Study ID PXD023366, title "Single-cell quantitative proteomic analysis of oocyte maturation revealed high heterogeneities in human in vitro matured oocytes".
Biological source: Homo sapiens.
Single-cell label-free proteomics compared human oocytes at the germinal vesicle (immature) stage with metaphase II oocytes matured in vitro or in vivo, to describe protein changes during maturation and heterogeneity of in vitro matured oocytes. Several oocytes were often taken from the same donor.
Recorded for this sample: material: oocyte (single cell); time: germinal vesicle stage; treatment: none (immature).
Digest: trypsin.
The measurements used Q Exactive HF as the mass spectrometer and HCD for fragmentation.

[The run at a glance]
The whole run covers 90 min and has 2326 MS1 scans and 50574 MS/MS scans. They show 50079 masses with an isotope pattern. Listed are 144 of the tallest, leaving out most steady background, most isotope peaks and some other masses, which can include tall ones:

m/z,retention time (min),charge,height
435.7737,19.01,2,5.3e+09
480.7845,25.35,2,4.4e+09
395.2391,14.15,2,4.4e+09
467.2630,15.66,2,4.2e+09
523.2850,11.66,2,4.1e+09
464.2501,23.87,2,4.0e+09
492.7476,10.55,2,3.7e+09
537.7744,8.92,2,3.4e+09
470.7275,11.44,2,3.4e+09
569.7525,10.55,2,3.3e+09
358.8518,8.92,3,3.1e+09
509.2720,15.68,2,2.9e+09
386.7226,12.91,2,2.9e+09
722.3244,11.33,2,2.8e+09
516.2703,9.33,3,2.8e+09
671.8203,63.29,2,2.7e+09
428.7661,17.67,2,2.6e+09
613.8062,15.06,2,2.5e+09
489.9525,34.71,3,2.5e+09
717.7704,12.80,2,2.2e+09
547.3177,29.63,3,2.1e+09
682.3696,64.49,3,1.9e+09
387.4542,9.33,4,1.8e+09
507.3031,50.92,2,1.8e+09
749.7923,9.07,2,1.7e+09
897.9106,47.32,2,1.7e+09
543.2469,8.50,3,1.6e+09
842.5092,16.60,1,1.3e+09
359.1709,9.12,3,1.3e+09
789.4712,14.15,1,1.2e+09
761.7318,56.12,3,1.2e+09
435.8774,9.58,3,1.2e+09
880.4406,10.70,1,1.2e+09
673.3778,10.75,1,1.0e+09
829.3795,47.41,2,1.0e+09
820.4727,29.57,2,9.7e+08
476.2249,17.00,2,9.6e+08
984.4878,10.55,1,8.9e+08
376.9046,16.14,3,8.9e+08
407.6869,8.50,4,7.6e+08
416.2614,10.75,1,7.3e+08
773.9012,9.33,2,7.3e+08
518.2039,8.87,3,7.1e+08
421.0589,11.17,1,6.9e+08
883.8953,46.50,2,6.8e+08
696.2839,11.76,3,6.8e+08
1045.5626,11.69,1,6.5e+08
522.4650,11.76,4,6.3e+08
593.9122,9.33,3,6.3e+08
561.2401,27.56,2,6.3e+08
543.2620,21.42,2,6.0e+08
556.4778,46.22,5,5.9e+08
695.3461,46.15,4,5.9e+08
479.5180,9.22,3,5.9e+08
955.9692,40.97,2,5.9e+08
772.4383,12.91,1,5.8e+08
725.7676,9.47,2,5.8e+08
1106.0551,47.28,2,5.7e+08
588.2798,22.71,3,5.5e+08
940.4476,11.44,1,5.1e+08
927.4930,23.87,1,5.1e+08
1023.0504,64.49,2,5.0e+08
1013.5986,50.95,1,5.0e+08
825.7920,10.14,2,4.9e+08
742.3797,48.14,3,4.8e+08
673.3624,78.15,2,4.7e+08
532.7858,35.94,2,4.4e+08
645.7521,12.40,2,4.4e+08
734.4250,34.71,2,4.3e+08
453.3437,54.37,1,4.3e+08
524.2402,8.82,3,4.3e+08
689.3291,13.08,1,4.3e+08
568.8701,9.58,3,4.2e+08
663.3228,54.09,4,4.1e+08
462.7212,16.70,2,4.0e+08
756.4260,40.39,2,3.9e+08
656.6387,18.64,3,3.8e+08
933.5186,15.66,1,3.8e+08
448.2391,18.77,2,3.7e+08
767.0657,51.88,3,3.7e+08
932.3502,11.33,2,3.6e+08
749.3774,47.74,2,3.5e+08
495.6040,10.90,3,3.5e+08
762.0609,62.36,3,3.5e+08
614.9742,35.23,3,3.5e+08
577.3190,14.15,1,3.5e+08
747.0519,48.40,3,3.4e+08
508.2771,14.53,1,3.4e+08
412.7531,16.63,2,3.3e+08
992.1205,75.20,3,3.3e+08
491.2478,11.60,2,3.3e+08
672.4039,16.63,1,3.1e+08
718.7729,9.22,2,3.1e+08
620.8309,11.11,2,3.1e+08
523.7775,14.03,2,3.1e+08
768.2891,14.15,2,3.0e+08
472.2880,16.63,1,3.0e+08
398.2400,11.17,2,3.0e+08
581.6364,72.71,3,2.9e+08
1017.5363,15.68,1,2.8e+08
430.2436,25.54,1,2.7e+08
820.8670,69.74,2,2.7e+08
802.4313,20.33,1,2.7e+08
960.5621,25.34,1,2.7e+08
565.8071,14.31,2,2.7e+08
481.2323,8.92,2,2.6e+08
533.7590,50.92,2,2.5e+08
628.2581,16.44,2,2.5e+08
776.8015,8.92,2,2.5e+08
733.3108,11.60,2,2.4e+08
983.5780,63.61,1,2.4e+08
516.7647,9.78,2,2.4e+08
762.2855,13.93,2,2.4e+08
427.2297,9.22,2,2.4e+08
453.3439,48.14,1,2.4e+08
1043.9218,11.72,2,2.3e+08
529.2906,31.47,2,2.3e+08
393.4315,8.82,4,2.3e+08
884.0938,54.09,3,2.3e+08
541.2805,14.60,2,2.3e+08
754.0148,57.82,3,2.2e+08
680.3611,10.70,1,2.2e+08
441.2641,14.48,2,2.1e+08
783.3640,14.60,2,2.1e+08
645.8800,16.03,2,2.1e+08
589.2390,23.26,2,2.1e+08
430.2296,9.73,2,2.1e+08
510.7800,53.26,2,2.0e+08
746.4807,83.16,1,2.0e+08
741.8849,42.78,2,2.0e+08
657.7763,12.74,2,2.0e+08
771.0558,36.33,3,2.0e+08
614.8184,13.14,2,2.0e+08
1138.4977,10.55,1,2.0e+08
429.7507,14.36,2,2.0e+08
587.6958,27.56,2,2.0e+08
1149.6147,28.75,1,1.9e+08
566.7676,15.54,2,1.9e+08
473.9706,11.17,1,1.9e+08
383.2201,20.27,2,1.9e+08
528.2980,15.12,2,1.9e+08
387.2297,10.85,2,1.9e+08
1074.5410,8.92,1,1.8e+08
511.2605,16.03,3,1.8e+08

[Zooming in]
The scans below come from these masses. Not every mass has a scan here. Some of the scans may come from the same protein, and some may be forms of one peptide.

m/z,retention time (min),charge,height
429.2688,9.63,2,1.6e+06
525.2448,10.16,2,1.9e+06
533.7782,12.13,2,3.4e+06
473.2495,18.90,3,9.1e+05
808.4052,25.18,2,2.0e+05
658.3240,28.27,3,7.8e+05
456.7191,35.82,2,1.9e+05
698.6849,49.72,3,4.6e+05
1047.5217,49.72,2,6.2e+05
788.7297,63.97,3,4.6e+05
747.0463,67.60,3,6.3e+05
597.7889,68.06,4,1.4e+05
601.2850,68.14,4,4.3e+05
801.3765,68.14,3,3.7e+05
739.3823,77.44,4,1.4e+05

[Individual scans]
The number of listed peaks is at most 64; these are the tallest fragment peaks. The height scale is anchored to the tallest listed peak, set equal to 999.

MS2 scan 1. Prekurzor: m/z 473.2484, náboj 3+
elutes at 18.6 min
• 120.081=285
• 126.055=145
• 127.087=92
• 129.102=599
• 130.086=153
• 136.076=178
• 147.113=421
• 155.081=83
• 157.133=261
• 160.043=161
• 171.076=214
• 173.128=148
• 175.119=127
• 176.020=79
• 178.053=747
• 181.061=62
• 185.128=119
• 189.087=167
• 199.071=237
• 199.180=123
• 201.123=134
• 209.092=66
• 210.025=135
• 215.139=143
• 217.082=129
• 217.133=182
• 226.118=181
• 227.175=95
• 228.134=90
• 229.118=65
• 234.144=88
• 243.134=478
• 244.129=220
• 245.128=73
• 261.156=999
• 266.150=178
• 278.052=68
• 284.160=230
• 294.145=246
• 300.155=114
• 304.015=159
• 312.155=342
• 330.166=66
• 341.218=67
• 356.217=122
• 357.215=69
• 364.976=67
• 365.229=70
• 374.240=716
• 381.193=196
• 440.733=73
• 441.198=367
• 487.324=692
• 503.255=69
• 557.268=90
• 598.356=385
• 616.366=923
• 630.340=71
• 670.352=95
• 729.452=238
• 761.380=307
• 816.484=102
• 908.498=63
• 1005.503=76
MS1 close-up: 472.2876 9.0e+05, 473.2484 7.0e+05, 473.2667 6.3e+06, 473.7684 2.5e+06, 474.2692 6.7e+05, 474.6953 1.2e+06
Shortlist:
1. ALDLPFPSHHQR (confidence 90%)
Protein: Zona pellucida sperm-binding protein 4 (ZP4, Q12836)
Interpreted peaks: 761.38 y(6)+ | 120.08 imm(F) | 157.13 a(2)+ | 381.19 y(6)++ | 175.12 y(1)+ | 185.13 b(2)+ | 300.16 b(3)+ | 1005.50 y(8)+ | 503.26 y(8)++

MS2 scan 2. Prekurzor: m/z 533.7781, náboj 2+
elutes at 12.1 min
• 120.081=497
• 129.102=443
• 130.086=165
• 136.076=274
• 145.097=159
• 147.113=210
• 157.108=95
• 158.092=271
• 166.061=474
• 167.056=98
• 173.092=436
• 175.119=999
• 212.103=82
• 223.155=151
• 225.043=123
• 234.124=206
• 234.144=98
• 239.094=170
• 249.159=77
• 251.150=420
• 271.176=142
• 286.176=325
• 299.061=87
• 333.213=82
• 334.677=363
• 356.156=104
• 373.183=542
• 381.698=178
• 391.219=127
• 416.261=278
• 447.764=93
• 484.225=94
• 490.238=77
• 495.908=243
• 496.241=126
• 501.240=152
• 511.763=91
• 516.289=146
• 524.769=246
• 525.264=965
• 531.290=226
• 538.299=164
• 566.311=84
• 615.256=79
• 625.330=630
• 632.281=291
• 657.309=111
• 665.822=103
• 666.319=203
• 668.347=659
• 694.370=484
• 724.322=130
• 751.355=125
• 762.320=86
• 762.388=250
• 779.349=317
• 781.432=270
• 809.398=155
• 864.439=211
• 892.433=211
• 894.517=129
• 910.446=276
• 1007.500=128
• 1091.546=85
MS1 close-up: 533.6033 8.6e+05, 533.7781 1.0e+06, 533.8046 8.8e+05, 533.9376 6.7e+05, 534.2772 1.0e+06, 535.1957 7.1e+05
Shortlist:
1. RTDQMFLR (confidence 99%)
Protein: Protein phosphatase 1F (PPM1F, P49593)
Interpreted peaks: 175.12 y(1)+ | 525.26 prec-NH3++ | 373.18 b(3)+ | 120.08 imm(F) | 694.37 y(5)+ | 779.35 b(6)+ | 632.28 b(5)+ | 910.45 y(7)+ | 158.09 y(1)-NH3+ | 524.77 prec-H2O++ | 864.44 a(7)+ | 892.43 b(7)+ | 809.40 y(6)+ | 501.24 b(4)+ | 271.18 y(2)-NH3+ | 751.36 a(6)+ | 356.16 b(3)-NH3+ | 157.11 y(1)-H2O+ | 762.32 b(6)-NH3+ | 566.31 y(4)+ | 615.26 b(5)-NH3+
Further peaks fit a co-eluting peptide: TALIHDGLAR/2 at m/z 533.80, with 173.09 b(2)+ | 286.18 b(3)+ | 416.26 y(4)+ | 531.29 y(5)+ | 668.35 y(6)+ | 781.43 y(7)+ | 894.52 y(8)+

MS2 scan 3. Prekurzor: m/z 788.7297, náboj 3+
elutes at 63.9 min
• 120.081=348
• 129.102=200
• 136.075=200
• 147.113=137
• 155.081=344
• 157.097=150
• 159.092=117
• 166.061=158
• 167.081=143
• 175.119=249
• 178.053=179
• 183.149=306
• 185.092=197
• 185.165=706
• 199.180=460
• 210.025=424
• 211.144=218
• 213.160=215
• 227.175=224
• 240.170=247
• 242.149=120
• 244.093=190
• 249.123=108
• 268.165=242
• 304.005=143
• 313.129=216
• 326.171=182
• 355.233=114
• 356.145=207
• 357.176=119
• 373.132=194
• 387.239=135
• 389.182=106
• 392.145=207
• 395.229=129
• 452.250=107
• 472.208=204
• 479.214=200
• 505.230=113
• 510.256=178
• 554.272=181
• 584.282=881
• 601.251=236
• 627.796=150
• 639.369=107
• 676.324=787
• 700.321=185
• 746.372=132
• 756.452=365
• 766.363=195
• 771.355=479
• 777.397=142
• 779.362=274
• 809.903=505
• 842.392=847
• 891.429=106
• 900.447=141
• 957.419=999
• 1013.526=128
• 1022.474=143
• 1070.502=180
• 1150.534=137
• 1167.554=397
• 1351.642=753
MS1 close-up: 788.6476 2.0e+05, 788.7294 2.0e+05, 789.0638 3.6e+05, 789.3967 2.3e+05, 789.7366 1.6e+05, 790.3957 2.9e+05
Shortlist:
1. LLQDEFPGIPSPLDAAVEC[Carbamidomethyl]HR (confidence 99%)
Protein: Hemopexin (HPX, P02790)
Interpreted peaks: 957.42 y(8)+ | 584.28 y(10)++ | 842.39 y(7)+ | 676.32 y(12)++ | 1351.64 y(12)+ | 809.90 y(15)++ | 771.36 y(6)+ | 199.18 a(2)+ | 1167.55 y(10)+ | 120.08 imm(F) | 155.08 int. PG | 183.15 int. IP-CO | 175.12 y(1)+ | 268.17 int. PGI | 601.25 y(4)+ | 227.18 b(2)+ | 211.14 int. IP | 392.15 int. DEF | 472.21 y(3)+ | 479.21 y(8)++ | 185.09 int. PS | 373.13 int. QDE | 244.09 int. QD | 700.32 y(5)+ | 326.17 int. PLD | 1070.50 y(9)+ | 510.26 int. PSPLD | 627.80 y(11)++ | 157.10 int. PS-CO | 167.08 int. PS-H2O | 900.45 b(8)+ | 1150.53 y(10)-NH3+ | 746.37 b(6)+ | 395.23 int. IPSP | 1013.53 b(9)+ | 242.15 int. LQ | 357.18 int. LQD | 355.23 b(3)+ | 452.25 b(4)-H2O+

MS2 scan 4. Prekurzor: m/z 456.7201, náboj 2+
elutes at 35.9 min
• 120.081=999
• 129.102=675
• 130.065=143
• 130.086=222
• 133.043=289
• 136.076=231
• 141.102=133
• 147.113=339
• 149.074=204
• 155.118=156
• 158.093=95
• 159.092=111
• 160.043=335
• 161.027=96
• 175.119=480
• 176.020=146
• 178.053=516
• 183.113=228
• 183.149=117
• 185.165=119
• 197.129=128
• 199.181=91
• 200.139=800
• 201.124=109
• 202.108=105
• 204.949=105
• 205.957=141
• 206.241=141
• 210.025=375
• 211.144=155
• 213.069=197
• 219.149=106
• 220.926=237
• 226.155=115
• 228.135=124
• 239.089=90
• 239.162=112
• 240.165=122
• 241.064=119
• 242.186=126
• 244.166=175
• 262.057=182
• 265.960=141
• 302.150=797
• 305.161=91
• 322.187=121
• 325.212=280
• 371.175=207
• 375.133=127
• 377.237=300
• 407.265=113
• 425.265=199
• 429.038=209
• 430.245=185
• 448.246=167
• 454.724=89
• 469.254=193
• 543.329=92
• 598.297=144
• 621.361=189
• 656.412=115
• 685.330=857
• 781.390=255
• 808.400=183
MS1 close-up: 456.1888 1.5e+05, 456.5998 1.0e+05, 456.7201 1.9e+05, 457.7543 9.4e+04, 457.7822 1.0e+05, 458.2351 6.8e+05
Shortlist:
1. MC[Carbamidomethyl]VDFLK (confidence 90%)
Protein: Kelch-like protein 7 (KLHL7, Q8IXQ5)
Interpreted peaks: 120.08 imm(F) | 129.10 y(1)-H2O+ | 147.11 y(1)+ | 133.04 imm(C(cam)) | 781.39 y(6)+ | 130.09 y(1)-NH3+ | 621.36 y(5)+ | 242.19 y(2)-H2O+ | 407.27 y(3)+

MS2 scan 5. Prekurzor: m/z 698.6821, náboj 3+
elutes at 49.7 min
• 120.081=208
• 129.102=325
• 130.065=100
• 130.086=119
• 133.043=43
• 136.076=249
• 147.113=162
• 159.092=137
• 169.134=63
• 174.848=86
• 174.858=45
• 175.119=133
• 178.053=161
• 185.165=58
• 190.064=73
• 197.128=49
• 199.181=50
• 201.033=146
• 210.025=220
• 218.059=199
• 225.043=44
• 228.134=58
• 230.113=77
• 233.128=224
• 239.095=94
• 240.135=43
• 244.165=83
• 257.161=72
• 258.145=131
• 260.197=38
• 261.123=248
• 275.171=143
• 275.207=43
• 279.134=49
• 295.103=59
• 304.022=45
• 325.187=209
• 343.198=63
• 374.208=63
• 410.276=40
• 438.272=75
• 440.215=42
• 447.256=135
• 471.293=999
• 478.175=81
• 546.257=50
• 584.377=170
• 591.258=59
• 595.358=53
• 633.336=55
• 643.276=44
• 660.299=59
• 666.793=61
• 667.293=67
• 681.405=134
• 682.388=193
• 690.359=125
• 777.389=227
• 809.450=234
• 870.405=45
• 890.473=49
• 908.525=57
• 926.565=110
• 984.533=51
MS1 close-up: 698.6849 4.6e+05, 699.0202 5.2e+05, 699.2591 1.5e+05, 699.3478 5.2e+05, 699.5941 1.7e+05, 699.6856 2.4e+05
Shortlist:
1. GC[Carbamidomethyl]PYIGDNYQTQLIPVQK (confidence 99%)
Protein: Zona pellucida sperm-binding protein 4 (ZP4, Q12836)
Interpreted peaks: 471.29 y(4)+ | 129.10 y(1)-H2O+ | 136.08 imm(Y) | 325.19 int. PVQ | 218.06 b(2)+ | 584.38 y(5)+ | 147.11 y(1)+ | 275.17 y(2)+ | 258.15 y(2)-NH3+ | 130.09 y(1)-NH3+ | 926.57 y(8)+ | 478.18 b(4)+ | 438.27 int. IPVQ | 190.06 a(2)+ | 257.16 y(2)-H2O+ | 343.20 int. TQL | 374.21 int. PYI | 591.26 b(5)+ | 660.30 int. PYIGDN | 546.26 int. PYIGD | 890.47 y(15)++ | 133.04 imm(C(cam))

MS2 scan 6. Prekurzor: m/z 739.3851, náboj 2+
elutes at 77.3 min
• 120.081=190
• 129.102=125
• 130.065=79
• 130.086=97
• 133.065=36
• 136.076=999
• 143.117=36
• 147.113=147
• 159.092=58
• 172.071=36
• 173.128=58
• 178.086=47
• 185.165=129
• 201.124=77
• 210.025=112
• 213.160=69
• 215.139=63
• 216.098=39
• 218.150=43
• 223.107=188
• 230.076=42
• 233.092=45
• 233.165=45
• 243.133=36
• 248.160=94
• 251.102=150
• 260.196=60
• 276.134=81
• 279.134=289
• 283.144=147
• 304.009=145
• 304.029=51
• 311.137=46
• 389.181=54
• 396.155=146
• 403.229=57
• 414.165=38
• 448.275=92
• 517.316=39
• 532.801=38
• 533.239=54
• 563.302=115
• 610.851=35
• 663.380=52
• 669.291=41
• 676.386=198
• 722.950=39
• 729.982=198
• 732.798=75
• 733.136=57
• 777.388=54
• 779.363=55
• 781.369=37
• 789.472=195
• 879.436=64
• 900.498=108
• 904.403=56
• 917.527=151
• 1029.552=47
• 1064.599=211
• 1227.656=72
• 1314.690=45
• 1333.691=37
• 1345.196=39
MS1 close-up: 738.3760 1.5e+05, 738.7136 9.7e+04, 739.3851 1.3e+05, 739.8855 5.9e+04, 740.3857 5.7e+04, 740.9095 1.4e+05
Shortlist:
1. YSYFQLLDSLTK (confidence 99%)
Protein: Bifunctional peptidase and (3S)-lysyl hydroxylase JMJD7 (JMJD7, P0C870)
Interpreted peaks: 136.08 imm(Y) | 1064.60 y(9)+ | 676.39 y(6)+ | 789.47 y(7)+ | 120.08 imm(F) | 223.11 a(2)+ | 917.53 y(8)+ | 251.10 b(2)+ | 147.11 y(1)+ | 283.14 int. YF-CO | 396.16 b(3)-H2O+ | 129.10 y(1)-H2O+ | 563.30 y(5)+ | 900.50 y(8)-NH3+ | 130.09 y(1)-NH3+ | 248.16 y(2)+ | 448.28 y(4)+ | 276.13 int. FQ | 201.12 int. SL | 1227.66 y(10)+ | 215.14 int. LT | 173.13 int. SL-CO | 311.14 int. YF | 233.09 b(2)-H2O+ | 1314.69 y(11)+ | 532.80 y(9)++ | 414.17 b(3)+

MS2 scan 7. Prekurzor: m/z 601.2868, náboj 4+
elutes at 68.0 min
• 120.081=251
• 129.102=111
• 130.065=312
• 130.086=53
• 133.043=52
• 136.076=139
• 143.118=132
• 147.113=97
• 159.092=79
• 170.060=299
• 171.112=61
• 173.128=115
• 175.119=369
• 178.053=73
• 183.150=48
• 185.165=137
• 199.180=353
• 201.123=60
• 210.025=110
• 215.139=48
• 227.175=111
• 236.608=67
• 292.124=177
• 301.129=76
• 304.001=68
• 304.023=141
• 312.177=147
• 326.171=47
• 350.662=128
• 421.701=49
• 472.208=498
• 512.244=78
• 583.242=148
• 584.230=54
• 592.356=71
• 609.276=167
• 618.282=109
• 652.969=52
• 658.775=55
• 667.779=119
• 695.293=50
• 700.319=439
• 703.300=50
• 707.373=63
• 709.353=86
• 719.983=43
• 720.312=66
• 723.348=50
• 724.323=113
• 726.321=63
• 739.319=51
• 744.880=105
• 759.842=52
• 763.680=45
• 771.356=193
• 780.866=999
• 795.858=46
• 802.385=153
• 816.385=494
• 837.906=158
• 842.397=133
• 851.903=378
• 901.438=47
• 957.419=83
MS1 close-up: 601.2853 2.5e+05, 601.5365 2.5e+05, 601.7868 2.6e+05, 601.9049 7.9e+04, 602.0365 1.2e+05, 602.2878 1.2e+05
Compared with scan 3, the neutral mass is about 37.95 Da heavier. The peaks in common include that scan's b(2)+, y(1)+, y(3)+, y(5)+, y(6)+, y(7)+ and y(8)+.
Shortlist:
1. LLQDEFPGIPSPLDAAVEC[Carbamidomethyl]HR and a potassium ion in place of a proton (+37.956 Da), position not fixed by the fragments (confidence 90%)
Protein: Hemopexin (HPX, P02790)
Interpreted peaks: 472.21 y(3)+ | 700.32 y(5)+ | 175.12 y(1)+ | 199.18 a(2)+ | 120.08 imm(F) | 771.36 y(6)+ | 292.12 y(4)-H2O++ | 583.24 y(4)-H2O+ | 312.18 y(2)+ | 842.40 y(7)+ | 350.66 y(5)++ | 227.18 b(2)+ | 957.42 y(8)+ | 301.13 y(4)++ | 236.61 y(3)++ | 133.04 imm(C(cam)) | 421.70 y(7)++ | 326.17 int. PLD | 763.68 y(20)+++

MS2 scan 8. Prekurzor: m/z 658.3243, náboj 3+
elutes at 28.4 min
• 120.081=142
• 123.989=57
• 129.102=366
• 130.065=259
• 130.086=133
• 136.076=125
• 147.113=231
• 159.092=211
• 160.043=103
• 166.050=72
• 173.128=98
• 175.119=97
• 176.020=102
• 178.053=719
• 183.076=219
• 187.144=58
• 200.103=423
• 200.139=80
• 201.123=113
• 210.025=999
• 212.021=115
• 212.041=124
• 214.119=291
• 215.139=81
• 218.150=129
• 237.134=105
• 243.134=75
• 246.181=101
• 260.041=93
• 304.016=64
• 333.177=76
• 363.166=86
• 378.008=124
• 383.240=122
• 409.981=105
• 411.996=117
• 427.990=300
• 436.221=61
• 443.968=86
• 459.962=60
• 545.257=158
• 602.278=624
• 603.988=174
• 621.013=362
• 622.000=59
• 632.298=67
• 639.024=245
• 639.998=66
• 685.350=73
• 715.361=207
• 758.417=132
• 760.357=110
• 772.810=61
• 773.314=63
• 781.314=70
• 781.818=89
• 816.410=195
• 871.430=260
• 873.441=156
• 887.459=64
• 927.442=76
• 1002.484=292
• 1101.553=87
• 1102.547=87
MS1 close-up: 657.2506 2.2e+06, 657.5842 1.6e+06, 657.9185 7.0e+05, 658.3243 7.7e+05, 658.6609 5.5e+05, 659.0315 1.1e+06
Shortlist:
1. AKEEINWSAQTIGPDDAK (confidence 99%)
Protein: NACHT, LRR and PYD domains-containing protein 14 (NLRP14, Q86W24)
Interpreted peaks: 602.28 y(6)+ | 129.10 y(1)-H2O+ | 871.43 b(7)+ | 147.11 y(1)+ | 159.09 imm(W) | 715.36 y(7)+ | 816.41 y(8)+ | 545.26 y(5)+ | 130.09 y(1)-NH3+ | 218.15 y(2)+ | 201.12 y(2)-NH3+ | 200.14 b(2)+ | 927.44 y(9)-NH3+ | 333.18 y(3)+ | 685.35 b(6)+ | 436.22 b(7)++

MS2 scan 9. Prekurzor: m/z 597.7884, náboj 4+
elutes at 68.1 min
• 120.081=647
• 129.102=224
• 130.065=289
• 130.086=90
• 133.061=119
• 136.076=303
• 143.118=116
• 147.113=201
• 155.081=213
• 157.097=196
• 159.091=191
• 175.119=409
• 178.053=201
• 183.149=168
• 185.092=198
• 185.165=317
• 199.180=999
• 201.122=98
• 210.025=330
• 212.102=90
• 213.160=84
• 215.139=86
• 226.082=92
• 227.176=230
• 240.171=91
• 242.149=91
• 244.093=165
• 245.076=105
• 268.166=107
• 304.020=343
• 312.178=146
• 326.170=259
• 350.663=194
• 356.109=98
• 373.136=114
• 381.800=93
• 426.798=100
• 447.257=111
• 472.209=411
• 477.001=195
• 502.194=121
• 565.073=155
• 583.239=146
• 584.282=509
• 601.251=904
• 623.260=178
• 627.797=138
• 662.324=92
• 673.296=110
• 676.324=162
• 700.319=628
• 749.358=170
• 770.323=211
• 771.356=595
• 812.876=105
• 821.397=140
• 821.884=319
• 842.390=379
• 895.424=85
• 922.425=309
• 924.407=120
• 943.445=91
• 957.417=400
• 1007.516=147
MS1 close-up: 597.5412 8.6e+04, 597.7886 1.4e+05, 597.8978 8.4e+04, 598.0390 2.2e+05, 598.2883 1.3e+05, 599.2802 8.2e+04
Compared with scan 3, this peptide measures about 23.96 Da heavier. Recurring here: scan 3's y(4)+, y(5)+, y(6)+, y(7)+, y(8)+, y(10)++, y(11)++ and y(12)++. Shifted by that mass: scan 3's b(6)+ to 770.32, b(8)+ to 924.41.
Shortlist:
1. LLQDEFPGIPSPLDAAVEC[Carbamidomethyl]HR plus an aluminium ion in place of three protons (+23.958 Da), site not determined (confidence 90%)
Protein: Hemopexin (HPX, P02790)
Interpreted peaks: 199.18 a(2)+ | 601.25 y(4)+ | 120.08 imm(F) | 700.32 y(5)+ | 771.36 y(6)+ | 584.28 y(10)++ | 472.21 y(3)+ | 175.12 y(1)+ | 957.42 y(8)+ | 842.39 y(7)+ | 326.17 int. PLD | 227.18 b(2)+ | 155.08 int. PG | 770.32 b(6)+ | 185.09 int. PS | 157.10 int. PS-CO | 350.66 y(5)++ | 623.26 b(5)+ | 676.32 y(12)++ | 312.18 y(2)+ | 583.24 y(4)-H2O+ | 627.80 y(11)++ | 924.41 b(8)+ | 268.17 int. PGI | 242.15 int. LQ

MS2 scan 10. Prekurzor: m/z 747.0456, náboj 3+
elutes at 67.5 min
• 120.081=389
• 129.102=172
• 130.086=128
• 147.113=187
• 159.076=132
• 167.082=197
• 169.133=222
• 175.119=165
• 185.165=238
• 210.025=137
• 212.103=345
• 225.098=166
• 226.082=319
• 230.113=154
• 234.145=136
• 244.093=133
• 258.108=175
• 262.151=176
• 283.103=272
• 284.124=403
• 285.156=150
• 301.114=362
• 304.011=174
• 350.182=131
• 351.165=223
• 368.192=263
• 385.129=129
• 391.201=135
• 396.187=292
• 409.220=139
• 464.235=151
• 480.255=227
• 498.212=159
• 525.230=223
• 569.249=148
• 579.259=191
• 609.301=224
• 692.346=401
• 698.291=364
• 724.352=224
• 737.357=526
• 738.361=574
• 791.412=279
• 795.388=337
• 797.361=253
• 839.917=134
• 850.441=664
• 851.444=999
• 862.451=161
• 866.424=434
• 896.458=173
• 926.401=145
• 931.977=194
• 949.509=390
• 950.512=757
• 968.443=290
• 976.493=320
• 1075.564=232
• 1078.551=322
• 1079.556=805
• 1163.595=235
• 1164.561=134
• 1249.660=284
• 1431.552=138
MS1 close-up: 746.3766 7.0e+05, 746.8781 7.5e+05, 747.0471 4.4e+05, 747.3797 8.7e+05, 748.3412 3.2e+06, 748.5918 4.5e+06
Shortlist:
1. ASAFALQEQPVVNAVIDDTTK plus a sodium ion in place of a proton (+21.982 Da), site not determined (confidence 90%)
Protein: Dihydrolipoyllysine-residue succinyltransferase component of 2-oxoglutarate dehydrogenase complex, mitochondrial (DLST, P36957)
Interpreted peaks: 692.35 y(6)+ | 120.08 imm(F) | 212.10 b(3)-H2O+ | 976.49 y(9)+ | 968.44 b(9)+ | 791.41 y(7)+ | 1075.56 y(10)+ | 931.98 y(17)++ | 579.26 y(5)+ | 147.11 y(1)+ | 896.46 y(16)++ | 129.10 y(1)-H2O+ | 862.45 y(8)+ | 230.11 b(3)+ | 464.24 y(4)+ | 285.16 int. VNA | 839.92 y(15)++ | 1164.56 b(11)+ | 159.08 b(2)+ | 130.09 y(1)-NH3+

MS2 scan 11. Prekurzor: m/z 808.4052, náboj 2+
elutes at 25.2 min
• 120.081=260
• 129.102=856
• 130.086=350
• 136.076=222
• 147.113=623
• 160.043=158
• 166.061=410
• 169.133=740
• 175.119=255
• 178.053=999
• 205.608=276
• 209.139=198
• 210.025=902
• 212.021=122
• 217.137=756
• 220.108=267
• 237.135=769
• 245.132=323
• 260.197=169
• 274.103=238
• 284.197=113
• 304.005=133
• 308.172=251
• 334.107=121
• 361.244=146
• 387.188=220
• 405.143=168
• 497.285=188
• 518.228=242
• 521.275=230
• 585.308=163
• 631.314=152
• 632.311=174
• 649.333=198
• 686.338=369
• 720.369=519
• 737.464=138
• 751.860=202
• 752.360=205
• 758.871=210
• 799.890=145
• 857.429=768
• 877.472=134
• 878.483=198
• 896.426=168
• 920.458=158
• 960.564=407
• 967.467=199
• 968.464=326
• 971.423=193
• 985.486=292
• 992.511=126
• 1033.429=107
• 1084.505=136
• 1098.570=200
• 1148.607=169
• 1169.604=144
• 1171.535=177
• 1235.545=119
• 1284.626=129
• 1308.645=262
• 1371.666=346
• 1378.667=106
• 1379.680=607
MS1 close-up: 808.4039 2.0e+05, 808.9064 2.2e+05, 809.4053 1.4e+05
Shortlist:
1. LMSDALQHAQC[Carbamidomethyl]TLK (confidence 99%)
Protein: NACHT, LRR and PYD domains-containing protein 14 (NLRP14, Q86W24)
Interpreted peaks: 129.10 y(1)-H2O+ | 857.43 y(7)+ | 217.14 a(2)+ | 147.11 y(1)+ | 720.37 y(6)+ | 686.34 y(12)++ | 130.09 y(1)-NH3+ | 1371.67 y(12)+ | 968.46 y(8)-NH3+ | 245.13 b(2)+ | 985.49 y(8)+ | 518.23 b(5)+ | 274.10 int. SDA | 521.28 y(4)+ | 387.19 int. SDAL | 752.36 y(13)++ M+1 | 751.86 y(13)++ | 1098.57 y(9)+ | 967.47 b(9)+ | 649.33 y(5)+ | 632.31 y(5)-NH3+ | 260.20 y(2)+ | 896.43 b(8)+ | 405.14 int. MSDA | 585.31 y(10)++ | 631.31 b(6)+ | 361.24 y(3)+ | 799.89 prec-NH3++ | 1169.60 y(10)+ | 1284.63 y(11)+ | 334.11 int. MSD

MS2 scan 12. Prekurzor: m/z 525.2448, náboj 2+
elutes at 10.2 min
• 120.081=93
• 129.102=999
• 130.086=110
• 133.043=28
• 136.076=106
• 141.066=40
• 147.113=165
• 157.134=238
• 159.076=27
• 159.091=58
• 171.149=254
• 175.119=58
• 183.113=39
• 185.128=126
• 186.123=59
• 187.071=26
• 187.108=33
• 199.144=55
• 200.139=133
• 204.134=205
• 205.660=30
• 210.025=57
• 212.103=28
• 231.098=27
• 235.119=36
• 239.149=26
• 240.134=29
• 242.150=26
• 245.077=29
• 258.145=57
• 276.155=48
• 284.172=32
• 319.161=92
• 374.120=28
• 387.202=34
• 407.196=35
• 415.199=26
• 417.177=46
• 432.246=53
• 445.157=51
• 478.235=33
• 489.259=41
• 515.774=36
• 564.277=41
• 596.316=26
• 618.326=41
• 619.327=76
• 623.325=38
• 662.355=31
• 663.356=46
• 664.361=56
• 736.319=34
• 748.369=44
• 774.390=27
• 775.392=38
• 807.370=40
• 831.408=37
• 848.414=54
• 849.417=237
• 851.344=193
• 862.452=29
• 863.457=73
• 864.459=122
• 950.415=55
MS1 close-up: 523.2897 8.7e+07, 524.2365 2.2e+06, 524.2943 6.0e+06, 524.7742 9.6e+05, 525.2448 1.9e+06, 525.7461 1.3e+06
Shortlist:
1. VVDEEAMEK (confidence 99%)
Protein: Bifunctional peptidase and (3S)-lysyl hydroxylase JMJD7 (JMJD7, P0C870) (or a close relative)
Interpreted peaks: 129.10 y(1)-H2O+ | 171.15 a(2)+ | 851.34 y(7)+ | 147.11 y(1)+ | 130.09 y(1)-NH3+ | 258.15 y(2)-H2O+ | 950.42 y(8)+ | 199.14 b(2)+ | 445.16 int. DEEA | 276.16 y(2)+ | 407.20 y(3)+ | 736.32 y(6)+ | 478.24 y(4)+ | 374.12 int. DEE

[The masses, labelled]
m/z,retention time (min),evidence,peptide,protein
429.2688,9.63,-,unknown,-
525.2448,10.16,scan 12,VVDEEAMEK,JMJD7 (or a close relative)
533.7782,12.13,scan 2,RTDQMFLR,PPM1F
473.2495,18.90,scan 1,ALDLPFPSHHQR,ZP4
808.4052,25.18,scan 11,LMSDALQHAQC[Carbamidomethyl]TLK,NLRP14
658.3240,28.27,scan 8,AKEEINWSAQTIGPDDAK,NLRP14
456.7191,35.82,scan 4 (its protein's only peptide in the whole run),MC[Carbamidomethyl]VDFLK,KLHL7 (rests on one peptide)
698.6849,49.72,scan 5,GC[Carbamidomethyl]PYIGDNYQTQLIPVQK,ZP4
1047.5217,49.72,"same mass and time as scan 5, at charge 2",GC[Carbamidomethyl]PYIGDNYQTQLIPVQK,ZP4
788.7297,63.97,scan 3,LLQDEFPGIPSPLDAAVEC[Carbamidomethyl]HR,HPX
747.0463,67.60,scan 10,ASAFALQEQPVVNAVIDDTTK with a sodium ion in place of a proton (+21.982 Da); the site is not settled,DLST
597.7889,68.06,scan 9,LLQDEFPGIPSPLDAAVEC[Carbamidomethyl]HR with an aluminium ion in place of three protons (+23.958 Da) (unlocalised),HPX
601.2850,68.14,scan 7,LLQDEFPGIPSPLDAAVEC[Carbamidomethyl]HR with a potassium ion in place of a proton (+37.956 Da) (unlocalised),HPX
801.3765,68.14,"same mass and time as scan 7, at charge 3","LLQDEFPGIPSPLDAAVEC[Carbamidomethyl]HR and a potassium ion in place of a proton (+37.956 Da), position not fixed by the fragments",HPX
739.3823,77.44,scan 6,YSYFQLLDSLTK,JMJD7

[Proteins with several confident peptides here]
- Scans 1 and 5: 2 peptides of Zona pellucida sperm-binding protein 4 (ZP4, Q12836). These scans cover residues 387-416 of its 540 residues.
- Scans 6 and 12: 2 peptides of Bifunctional peptidase and (3S)-lysyl hydroxylase JMJD7 (JMJD7, P0C870). These scans cover residues 226-234 and 300-311 of its 316 residues. 1 of the peptides could also come from a close relative.
- Scans 8 and 11: 2 peptides of NACHT, LRR and PYD domains-containing protein 14 (NLRP14, Q86W24). These scans cover residues 91-108 and 862-875 of its 1093 residues.